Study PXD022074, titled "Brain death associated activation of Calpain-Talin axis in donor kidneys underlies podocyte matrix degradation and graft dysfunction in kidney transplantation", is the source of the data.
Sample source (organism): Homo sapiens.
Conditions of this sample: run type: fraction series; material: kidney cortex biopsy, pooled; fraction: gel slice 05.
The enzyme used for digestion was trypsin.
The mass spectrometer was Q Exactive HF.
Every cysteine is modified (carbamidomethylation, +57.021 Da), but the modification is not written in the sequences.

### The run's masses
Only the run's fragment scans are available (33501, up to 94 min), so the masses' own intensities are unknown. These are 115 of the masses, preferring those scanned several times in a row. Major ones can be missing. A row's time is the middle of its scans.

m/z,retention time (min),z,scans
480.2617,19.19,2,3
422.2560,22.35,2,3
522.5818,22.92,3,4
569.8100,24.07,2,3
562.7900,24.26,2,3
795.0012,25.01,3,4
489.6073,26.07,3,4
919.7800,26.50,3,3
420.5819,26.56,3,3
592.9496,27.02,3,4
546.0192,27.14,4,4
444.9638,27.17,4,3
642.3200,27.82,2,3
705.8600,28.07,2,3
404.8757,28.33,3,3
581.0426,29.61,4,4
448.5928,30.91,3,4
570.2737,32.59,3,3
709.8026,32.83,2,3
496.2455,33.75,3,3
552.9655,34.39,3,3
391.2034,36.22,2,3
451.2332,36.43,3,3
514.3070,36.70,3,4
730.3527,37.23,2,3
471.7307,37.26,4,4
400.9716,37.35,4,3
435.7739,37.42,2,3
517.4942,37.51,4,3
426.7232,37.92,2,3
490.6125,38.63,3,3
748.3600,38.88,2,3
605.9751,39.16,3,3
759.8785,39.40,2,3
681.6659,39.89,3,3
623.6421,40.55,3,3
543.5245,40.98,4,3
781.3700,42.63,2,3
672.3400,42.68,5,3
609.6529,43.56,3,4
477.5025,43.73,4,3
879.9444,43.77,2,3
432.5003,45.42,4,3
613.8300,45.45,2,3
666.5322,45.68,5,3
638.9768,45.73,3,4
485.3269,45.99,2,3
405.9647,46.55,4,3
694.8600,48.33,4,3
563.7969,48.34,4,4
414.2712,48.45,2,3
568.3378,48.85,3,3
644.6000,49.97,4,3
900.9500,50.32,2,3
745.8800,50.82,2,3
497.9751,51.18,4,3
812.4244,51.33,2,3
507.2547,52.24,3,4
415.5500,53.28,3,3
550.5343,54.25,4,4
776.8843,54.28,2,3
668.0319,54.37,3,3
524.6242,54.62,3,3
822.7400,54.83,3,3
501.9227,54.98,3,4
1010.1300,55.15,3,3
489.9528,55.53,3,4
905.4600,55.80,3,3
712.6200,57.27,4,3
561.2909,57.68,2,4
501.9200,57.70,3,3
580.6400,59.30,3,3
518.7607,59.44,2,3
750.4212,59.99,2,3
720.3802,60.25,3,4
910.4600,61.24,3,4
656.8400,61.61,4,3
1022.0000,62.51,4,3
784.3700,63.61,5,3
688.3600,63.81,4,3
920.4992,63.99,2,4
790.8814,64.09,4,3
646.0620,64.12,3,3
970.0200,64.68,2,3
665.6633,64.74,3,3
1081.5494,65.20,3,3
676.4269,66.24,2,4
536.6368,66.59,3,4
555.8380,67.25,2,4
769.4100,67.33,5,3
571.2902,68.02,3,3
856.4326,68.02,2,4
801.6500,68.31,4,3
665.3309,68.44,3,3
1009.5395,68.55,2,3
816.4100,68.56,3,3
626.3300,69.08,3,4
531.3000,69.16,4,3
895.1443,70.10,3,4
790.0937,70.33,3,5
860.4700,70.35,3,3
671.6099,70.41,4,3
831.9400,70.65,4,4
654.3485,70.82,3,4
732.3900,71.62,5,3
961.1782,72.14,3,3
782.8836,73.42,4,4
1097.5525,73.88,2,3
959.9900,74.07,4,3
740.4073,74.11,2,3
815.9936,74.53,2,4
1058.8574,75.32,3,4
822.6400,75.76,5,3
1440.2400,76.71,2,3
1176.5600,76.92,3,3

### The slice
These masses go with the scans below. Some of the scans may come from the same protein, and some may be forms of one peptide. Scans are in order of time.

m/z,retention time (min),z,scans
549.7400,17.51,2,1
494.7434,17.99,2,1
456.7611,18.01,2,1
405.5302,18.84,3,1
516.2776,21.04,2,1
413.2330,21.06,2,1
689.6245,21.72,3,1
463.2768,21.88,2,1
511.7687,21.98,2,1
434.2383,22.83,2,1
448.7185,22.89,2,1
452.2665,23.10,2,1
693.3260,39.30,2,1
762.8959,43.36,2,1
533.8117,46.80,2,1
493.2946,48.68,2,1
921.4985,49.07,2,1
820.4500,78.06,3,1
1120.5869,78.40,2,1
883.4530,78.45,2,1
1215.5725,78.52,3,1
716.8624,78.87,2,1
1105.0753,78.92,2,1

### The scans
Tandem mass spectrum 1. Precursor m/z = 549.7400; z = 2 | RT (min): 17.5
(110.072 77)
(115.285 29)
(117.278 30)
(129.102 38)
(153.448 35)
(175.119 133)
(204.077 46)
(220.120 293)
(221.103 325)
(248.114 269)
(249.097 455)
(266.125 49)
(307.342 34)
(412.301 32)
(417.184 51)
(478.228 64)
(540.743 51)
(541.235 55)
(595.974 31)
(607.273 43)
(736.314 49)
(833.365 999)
Annotated peaks: 175.119 = y1, 478.228 = y4, 607.273 = y5, 736.314 = y6, 833.365 = y7, 417.184 = y7++, 266.125 = b2, 248.114 = b2-H2O, 249.097 = b2-NH3, 540.743 = precursor-H2O++, 541.235 = precursor-NH3++, 110.072 = immonium H
Candidate peptides:
1) QHPEESSER | 90%

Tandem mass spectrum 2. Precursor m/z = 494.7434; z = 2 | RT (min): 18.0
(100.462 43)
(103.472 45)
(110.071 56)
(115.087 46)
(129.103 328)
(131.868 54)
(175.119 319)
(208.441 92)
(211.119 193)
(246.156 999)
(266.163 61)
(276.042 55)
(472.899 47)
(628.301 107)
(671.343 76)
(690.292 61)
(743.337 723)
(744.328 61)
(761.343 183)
Annotated peaks: 175.119 = y1, 246.156 = y2, 690.292 = y6, 761.343 = y7, 628.301 = b6, 743.337 = b7, 744.328 = y7-NH3, 211.119 = b2-NH3
Candidate peptides:
1) ARAEAEDAR | 99%

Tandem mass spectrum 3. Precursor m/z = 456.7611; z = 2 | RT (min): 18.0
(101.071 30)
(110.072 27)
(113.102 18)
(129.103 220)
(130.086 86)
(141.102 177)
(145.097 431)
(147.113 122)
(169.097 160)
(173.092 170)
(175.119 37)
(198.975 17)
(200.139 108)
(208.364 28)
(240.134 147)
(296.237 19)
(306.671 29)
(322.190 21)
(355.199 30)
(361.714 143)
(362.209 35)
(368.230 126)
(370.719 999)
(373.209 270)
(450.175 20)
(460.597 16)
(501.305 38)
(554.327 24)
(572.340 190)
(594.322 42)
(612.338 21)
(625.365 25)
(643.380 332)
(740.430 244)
Annotated peaks: 147.113 = y1, 373.209 = y3, 501.305 = y4, 572.340 = y5, 643.380 = y6, 322.190 = y6++, 740.430 = y7, 370.719 = y7++, 173.092 = b2, 129.103 = y1-H2O, 130.086 = y1-NH3, 355.199 = y3-H2O, 554.327 = y5-H2O, 625.365 = y6-H2O, 361.714 = y7-H2O++, 362.209 = y7-NH3++, 145.097 = a2, 141.102 = int(AP-CO), 169.097 = int(AP), 200.139 = int(AK), 240.134 = int(APA), 368.230 = int(PAAK), 594.322 = int(PAAKPE)
Candidate peptides:
1) TAPAAKPEK | 99%

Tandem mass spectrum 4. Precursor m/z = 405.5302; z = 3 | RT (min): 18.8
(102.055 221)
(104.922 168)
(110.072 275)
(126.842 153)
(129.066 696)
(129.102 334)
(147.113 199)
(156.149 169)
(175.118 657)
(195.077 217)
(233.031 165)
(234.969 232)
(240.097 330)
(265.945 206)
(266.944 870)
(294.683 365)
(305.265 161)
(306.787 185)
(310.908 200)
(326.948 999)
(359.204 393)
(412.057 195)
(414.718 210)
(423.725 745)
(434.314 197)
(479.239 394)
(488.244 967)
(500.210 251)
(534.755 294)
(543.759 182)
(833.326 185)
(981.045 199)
Annotated peaks: 175.118 = y1, 294.683 = y4++, 359.204 = y5++, 423.725 = y6++, 488.244 = y7++, 240.097 = b2, 414.718 = y6-H2O++, 479.239 = y7-H2O++, 543.759 = y8-NH3++, 102.055 = immonium E
Candidate peptides:
1) (pyro)-QQEEEERKR | 99%

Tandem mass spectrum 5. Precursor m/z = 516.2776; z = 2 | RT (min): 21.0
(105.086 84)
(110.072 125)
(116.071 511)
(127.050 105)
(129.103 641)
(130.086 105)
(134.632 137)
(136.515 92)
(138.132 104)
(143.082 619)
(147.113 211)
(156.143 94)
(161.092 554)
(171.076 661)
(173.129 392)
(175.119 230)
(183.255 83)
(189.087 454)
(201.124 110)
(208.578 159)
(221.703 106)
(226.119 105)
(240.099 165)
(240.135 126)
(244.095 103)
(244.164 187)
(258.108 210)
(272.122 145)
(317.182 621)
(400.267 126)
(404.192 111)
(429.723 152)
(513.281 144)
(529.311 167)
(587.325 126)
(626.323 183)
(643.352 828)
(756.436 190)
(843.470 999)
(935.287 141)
Annotated peaks: 147.113 = y1, 244.164 = y2, 400.267 = y3, 529.311 = y4, 643.352 = y5, 756.436 = y6, 843.470 = y7, 189.087 = b2, 129.103 = y1-H2O, 130.086 = y1-NH3, 626.323 = y5-NH3, 171.076 = b2-H2O, 258.108 = b3-H2O, 161.092 = a2, 173.129 = int(SL-CO), 201.124 = int(SL), 244.095 = int(NE), 513.281 = int(LNER)
Candidate peptides:
1) STSLNERPK | 99%

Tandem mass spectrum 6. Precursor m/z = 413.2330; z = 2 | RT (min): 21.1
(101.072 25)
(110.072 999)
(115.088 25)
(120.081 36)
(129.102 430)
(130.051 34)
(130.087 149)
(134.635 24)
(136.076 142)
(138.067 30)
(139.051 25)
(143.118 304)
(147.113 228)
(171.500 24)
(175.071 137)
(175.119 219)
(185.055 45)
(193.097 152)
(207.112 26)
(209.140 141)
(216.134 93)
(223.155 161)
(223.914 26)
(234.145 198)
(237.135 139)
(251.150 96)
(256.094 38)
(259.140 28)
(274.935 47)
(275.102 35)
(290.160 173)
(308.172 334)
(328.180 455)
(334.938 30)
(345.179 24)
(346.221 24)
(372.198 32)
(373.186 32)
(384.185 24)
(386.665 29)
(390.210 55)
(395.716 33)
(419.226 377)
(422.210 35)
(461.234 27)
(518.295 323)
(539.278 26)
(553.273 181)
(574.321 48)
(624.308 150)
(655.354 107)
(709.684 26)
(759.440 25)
Annotated peaks: 147.113 = y1, 234.145 = y2, 419.226 = y4, 518.295 = y5, 655.354 = y6, 328.180 = y6++, 308.172 = b3, 129.102 = y1-H2O, 130.087 = y1-NH3, 216.134 = y2-H2O, 345.179 = y3-NH3, 290.160 = b3-H2O, 143.118 = a2, 209.140 = int(HV-CO), 223.155 = int(LH-CO), 237.135 = int(HV), 251.150 = int(LH), 101.072 = immonium Q, 110.072 = immonium H
Candidate peptides:
1) GLHVGQSK | 99%

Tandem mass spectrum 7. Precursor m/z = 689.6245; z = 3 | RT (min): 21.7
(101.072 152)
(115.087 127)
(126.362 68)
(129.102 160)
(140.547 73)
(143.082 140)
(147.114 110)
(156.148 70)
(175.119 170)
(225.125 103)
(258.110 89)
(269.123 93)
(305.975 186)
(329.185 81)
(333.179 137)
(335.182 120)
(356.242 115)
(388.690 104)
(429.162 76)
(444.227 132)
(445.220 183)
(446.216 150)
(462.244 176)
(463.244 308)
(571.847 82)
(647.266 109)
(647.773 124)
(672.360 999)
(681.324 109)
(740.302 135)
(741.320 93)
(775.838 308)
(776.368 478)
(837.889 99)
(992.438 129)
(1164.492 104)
Annotated peaks: 175.119 = y1, 776.368 = y6, 388.690 = y6++, 992.438 = y8, 1164.492 = y10, 647.266 = y11++, 740.302 = y13++, 143.082 = b2, 269.123 = b4-H2O, 115.087 = a2, 258.110 = int(EAG), 429.162 = int(DSEP), 647.773 = y11++ 13C
Candidate peptides:
1) AASGTEAGEEGDSEPKECSR | 90%

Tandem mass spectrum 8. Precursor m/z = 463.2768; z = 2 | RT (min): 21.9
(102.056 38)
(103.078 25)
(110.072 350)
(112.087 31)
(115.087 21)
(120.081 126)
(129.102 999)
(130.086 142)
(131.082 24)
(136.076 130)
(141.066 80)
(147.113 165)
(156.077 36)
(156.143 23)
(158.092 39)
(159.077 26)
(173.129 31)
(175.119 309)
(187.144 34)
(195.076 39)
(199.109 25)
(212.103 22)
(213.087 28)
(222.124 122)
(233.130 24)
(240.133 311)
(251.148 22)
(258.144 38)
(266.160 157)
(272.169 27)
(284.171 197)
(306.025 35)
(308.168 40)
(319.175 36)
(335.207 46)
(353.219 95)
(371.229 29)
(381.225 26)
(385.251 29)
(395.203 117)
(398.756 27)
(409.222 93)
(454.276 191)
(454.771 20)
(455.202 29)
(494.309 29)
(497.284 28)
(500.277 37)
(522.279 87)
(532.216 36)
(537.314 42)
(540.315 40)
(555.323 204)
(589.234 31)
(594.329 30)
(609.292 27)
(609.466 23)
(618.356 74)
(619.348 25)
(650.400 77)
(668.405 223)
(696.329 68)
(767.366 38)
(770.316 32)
Annotated peaks: 147.113 = y1, 284.171 = y2, 454.276 = y4, 555.323 = y5, 668.405 = y6, 398.756 = y7++, 258.144 = b2, 371.229 = b3, 129.102 = y1-H2O, 130.086 = y1-NH3, 266.160 = y2-H2O, 537.314 = y5-H2O, 650.400 = y6-H2O, 240.133 = b2-H2O, 353.219 = b3-H2O, 102.056 = a1, 308.168 = int(GLH), 409.222 = int(TGLH), 110.072 = immonium H
Candidate peptides:
1) EKLTGLHK | 99%

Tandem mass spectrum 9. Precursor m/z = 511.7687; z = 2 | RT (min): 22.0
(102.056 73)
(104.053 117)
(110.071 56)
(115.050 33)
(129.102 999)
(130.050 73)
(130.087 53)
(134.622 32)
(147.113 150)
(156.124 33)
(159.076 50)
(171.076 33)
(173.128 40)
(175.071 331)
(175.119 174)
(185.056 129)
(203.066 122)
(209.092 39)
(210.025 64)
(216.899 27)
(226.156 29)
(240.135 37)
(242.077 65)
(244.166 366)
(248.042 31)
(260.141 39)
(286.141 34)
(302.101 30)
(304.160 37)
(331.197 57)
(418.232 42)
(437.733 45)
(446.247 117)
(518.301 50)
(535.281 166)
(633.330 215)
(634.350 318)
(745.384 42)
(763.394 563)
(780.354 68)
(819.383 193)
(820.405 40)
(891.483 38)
Annotated peaks: 175.119 = y1, 535.281 = y5, 634.350 = y6, 763.394 = y7, 891.483 = y8, 446.247 = y8++, 260.141 = b2, 745.384 = y7-H2O, 437.733 = y8-NH3++, 102.056 = immonium E, 104.053 = immonium M
Candidate peptides:
1) MKEVSSVSR | 99%

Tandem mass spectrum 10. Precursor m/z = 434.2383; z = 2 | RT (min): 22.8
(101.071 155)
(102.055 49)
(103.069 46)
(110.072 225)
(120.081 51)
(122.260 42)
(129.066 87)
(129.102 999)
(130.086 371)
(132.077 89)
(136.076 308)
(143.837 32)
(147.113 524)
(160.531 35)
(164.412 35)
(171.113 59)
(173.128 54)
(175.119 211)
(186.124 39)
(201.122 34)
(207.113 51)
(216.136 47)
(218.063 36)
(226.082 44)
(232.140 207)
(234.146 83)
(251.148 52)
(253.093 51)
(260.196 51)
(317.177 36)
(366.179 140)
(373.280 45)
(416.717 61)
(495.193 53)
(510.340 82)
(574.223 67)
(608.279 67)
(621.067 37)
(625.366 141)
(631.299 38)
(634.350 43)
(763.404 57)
Annotated peaks: 147.113 = y1, 260.196 = y2, 373.280 = y3, 510.340 = y4, 625.366 = y5, 495.193 = b4, 608.279 = b5, 129.102 = y1-H2O, 130.086 = y1-NH3, 226.082 = b2-NH3, 366.179 = int(DHL), 101.071 = immonium Q, 110.072 = immonium H
Candidate peptides:
1) NQDHLLK | 99%

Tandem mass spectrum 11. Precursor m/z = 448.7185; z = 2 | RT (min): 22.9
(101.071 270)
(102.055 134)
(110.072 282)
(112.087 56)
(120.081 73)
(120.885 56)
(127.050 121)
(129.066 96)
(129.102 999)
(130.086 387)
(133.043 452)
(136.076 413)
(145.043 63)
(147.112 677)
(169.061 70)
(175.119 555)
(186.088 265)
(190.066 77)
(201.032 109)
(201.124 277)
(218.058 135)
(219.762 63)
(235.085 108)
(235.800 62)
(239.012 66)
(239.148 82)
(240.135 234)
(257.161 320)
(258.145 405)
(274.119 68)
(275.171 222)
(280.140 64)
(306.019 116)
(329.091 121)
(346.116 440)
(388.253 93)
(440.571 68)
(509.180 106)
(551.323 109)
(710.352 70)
Annotated peaks: 147.112 = y1, 275.171 = y2, 388.253 = y3, 551.323 = y4, 218.058 = b2, 346.116 = b3, 509.180 = b4, 129.102 = y1-H2O, 130.086 = y1-NH3, 257.161 = y2-H2O, 258.145 = y2-NH3, 329.091 = b3-NH3, 133.043 = a1, 190.066 = a2, 186.088 = int(GQ), 101.071 = immonium Q, 136.076 = immonium Y
Candidate peptides:
1) CGQYIQK | 99%

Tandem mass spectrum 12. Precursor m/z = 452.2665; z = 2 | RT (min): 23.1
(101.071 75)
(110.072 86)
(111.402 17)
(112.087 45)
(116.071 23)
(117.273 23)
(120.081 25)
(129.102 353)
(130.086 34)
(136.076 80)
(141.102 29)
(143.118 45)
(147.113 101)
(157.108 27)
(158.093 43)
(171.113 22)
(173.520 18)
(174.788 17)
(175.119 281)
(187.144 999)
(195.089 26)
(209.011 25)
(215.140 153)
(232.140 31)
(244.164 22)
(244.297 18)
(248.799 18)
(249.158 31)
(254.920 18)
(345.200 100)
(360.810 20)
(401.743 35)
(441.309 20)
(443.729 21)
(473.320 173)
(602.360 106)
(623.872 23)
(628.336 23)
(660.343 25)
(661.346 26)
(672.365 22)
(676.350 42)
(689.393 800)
Annotated peaks: 175.119 = y1, 473.320 = y4, 602.360 = y5, 689.393 = y6, 345.200 = y6++, 401.743 = y7++, 215.140 = b2, 157.108 = y1-H2O, 158.093 = y1-NH3, 672.365 = y6-NH3, 187.144 = a2, 143.118 = int(GI-CO), 171.113 = int(GI), 112.087 = immonium R-NH3
Candidate peptides:
1) TLSEGIKR | 99%

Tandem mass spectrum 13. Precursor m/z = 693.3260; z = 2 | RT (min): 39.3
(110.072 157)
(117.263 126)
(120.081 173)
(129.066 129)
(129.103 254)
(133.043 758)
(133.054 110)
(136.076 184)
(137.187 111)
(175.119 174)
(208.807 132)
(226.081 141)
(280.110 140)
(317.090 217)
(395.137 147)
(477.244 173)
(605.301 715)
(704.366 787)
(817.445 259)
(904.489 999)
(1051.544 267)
Annotated peaks: 175.119 = y1, 477.244 = y4, 605.301 = y5, 704.366 = y6, 817.445 = y7, 904.489 = y8, 1051.544 = y9, 317.090 = b3-H2O, 395.137 = int(SCF), 120.081 = immonium F, 133.043 = immonium C(cam)
Candidate peptides:
1) SSCFSLVQSSQR | 99%

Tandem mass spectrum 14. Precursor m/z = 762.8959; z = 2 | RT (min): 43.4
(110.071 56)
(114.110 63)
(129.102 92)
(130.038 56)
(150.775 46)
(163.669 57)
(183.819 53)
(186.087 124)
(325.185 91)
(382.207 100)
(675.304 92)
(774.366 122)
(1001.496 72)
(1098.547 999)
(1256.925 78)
Annotated peaks: 675.304 = y7, 774.366 = y8, 1001.496 = y11, 1098.547 = y12, 186.087 = b2, 325.185 = int(GLPG)
Candidate peptides:
1) GQAGLPGGLVSPGSGDR | 90%

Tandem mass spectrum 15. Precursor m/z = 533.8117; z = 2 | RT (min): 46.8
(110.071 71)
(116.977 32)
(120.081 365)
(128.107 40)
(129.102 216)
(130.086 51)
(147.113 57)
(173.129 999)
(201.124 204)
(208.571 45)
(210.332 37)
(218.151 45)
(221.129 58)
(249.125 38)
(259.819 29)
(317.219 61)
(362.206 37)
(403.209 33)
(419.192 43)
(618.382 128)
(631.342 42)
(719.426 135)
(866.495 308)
Annotated peaks: 147.113 = y1, 218.151 = y2, 317.219 = y3, 618.382 = y6, 719.426 = y7, 866.495 = y8, 201.124 = b2, 129.102 = y1-H2O, 130.086 = y1-NH3, 173.129 = a2, 221.129 = int(FT-CO), 249.125 = int(FT), 362.206 = int(IFT), 120.081 = immonium F
Candidate peptides:
1) SIFTSTIVAK | 99%

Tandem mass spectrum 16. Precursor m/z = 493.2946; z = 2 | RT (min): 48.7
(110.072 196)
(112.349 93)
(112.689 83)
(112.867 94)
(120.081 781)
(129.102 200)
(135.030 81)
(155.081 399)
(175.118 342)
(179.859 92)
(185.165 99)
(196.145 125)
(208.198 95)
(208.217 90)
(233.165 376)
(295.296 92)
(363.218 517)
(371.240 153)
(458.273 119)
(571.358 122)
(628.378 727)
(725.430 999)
Annotated peaks: 175.118 = y1, 371.240 = y3, 458.273 = y4, 571.358 = y5, 628.378 = y6, 725.430 = y7, 363.218 = y7++, 233.165 = a2, 155.081 = int(PG), 120.081 = immonium F
Candidate peptides:
1) IFPGLSPVR | 99%

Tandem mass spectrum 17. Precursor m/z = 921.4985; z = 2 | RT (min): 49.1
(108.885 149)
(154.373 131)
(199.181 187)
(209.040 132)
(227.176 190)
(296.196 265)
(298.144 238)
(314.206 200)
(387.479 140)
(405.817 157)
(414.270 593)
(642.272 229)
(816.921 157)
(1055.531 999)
Annotated peaks: 414.270 = y4, 1055.531 = y10, 227.176 = b2, 314.206 = b3, 296.196 = b3-H2O, 199.181 = a2, 642.272 = int(PEAESQ)
Candidate peptides:
1) IISLSSSVPEAESQPIGK | 60%

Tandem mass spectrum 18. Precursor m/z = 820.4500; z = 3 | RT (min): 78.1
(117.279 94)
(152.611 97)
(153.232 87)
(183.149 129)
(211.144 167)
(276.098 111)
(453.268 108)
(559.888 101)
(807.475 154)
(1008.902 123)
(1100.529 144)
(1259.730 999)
Annotated peaks: 807.475 = y7, 1259.730 = y11, 1100.529 = b11, 183.149 = int(PL-CO), 211.144 = int(PL), 453.268 = int(PLLE)
Candidate peptides:
1) LTHISATASM(ox)AVPLLEFLSTLAR picked at isotope +1 | 60%

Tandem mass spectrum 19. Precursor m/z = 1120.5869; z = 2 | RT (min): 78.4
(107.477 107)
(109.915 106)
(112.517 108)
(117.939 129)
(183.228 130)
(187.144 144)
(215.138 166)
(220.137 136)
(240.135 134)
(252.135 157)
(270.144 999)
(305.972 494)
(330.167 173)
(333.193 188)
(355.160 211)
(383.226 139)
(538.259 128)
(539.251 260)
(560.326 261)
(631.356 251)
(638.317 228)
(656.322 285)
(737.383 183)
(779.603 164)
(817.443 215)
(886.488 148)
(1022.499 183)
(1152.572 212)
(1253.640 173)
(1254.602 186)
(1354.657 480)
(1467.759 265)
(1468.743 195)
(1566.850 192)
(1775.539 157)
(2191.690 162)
Annotated peaks: 333.193 = y2, 560.326 = y4, 631.356 = y5, 817.443 = y6, 1152.572 = y9, 1253.640 = y10, 1354.657 = y11, 1467.759 = y12, 1566.850 = y13, 886.488 = b9, 270.144 = b3-H2O, 383.226 = b4-H2O, 656.322 = b7-H2O, 187.144 = int(TI-CO), 215.138 = int(TI), 330.167 = int(TID)
Candidate peptides:
1) VSTIDGTVITTATYWANLWK | 90%

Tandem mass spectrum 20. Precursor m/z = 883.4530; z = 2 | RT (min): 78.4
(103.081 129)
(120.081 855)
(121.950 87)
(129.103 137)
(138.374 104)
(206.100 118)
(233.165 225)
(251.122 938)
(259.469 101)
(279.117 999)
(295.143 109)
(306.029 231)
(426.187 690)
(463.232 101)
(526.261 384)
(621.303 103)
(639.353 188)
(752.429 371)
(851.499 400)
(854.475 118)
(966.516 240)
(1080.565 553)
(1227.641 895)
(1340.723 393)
Annotated peaks: 526.261 = y4, 639.353 = y5, 752.429 = y6, 851.499 = y7, 966.516 = y8, 1080.565 = y9, 1227.641 = y10, 1340.723 = y11, 279.117 = b2, 426.187 = b3, 251.122 = a2, 295.143 = int(FF), 120.081 = immonium F
Candidate peptides:
1) MFFLFNDVLLYTSR | 99%

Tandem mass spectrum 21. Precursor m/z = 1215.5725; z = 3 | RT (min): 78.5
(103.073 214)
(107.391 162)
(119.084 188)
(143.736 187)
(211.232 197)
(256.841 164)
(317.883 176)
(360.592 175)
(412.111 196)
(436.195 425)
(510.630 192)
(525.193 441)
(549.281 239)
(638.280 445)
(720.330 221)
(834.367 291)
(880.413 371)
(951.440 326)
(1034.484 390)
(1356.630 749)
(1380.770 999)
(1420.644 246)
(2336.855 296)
Annotated peaks: 436.195 = y4, 549.281 = y5, 1420.644 = y14, 834.367 = b7, 1034.484 = b9, 720.330 = b12++, 1356.630 = y14-CH4SO, 951.440 = y20-NH3++
Candidate peptides:
1) AFDRNTESLFEELSSAGSGLIGDVDEGADLLGM(ox)GR | 60%

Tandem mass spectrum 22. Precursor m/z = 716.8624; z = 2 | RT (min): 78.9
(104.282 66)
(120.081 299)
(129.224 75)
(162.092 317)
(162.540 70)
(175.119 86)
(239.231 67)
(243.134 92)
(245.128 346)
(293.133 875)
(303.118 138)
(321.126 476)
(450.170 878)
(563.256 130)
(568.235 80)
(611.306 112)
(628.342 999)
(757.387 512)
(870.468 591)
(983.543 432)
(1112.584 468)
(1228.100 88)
Annotated peaks: 175.119 = y1, 628.342 = y5, 757.387 = y6, 870.468 = y7, 983.543 = y8, 1112.584 = y9, 321.126 = b2, 450.170 = b3, 563.256 = b4, 611.306 = y5-NH3, 303.118 = b2-H2O, 293.133 = a2, 243.134 = int(EL), 120.081 = immonium F
Candidate peptides:
1) (+26)-FM(ox)ELLEPLNER | 90%

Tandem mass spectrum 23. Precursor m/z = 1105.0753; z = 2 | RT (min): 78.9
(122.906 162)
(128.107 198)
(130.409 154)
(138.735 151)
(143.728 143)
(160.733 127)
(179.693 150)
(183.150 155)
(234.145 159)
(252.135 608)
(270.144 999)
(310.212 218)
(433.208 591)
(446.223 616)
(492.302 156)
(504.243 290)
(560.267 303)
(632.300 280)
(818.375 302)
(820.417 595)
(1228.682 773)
Annotated peaks: 234.145 = y2, 446.223 = y4, 560.267 = y5, 820.417 = y7, 1228.682 = y11, 270.144 = b2, 433.208 = b3, 504.243 = b4, 632.300 = b5, 818.375 = b6, 252.135 = b2-H2O, 128.107 = a1, 310.212 = int(PIV)
Candidate peptides:
1) (ac)-LNYAQWYPIVVFLNPDSK | 90%

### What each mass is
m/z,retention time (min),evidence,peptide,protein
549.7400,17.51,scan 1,QHPEESSER,TJP1
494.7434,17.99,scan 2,ARAEAEDAR,SPAG9
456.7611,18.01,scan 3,TAPAAKPEK,TSC2
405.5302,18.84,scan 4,(pyro)-QQEEEERKR,SPTBN1
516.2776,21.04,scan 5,STSLNERPK,TSC2
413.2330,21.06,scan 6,GLHVGQSK,TASOR
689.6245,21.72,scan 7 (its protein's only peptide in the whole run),AASGTEAGEEGDSEPKECSR,SHROOM4 (rests on one peptide)
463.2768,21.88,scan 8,EKLTGLHK,SPTBN1
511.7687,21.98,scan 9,MKEVSSVSR,JCAD
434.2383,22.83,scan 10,NQDHLLK,RICTOR
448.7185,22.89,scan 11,CGQYIQK,MYOF
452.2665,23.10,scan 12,TLSEGIKR,ABCA8 (or a close relative)
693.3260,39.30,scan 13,SSCFSLVQSSQR,COBL
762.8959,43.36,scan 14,GQAGLPGGLVSPGSGDR,JCAD
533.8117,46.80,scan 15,SIFTSTIVAK,SLC22A12
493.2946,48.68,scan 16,IFPGLSPVR,CARMIL1
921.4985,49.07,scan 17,IISLSSSVPEAESQPIGK (uncertain),"COBL, if the peptide is right"
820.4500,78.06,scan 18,LTHISATASM(ox)AVPLLEFLSTLAR picked at isotope +1 (uncertain),"TSC2, if the peptide is right"
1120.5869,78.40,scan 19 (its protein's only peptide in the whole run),VSTIDGTVITTATYWANLWK,CLDN10 (rests on one peptide)
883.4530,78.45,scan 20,MFFLFNDVLLYTSR,FARP1
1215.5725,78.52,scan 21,AFDRNTESLFEELSSAGSGLIGDVDEGADLLGM(ox)GR (uncertain),"SPAG9, if the peptide is right"
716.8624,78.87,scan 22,(+26)-FM(ox)ELLEPLNER,SPTBN1
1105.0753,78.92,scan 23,(ac)-LNYAQWYPIVVFLNPDSK,TJP1

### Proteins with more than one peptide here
- Scans 1 and 23: 2 peptides of Tight junction protein 1 (TJP1, Q07157). These scans cover residues 716-733 and 1118-1126 of its 1748 residues.
- Scans 3 and 5: 2 peptides of Tuberin (TSC2, P49815). These scans cover residues 937-945 and 1160-1168 of its 1807 residues. Scan 18 may belong here too.
- Scans 4, 8 and 22: 3 peptides of Spectrin beta chain, non-erythrocytic 1 (SPTBN1, Q01082). These scans cover residues 1353-1360, 1467-1477 and 2090-2098 of its 2364 residues.
- Scans 9 and 14: 2 peptides of Junctional cadherin 5-associated protein (JCAD, Q9P266). These scans cover residues 1262-1270 and 1294-1310 of its 1359 residues.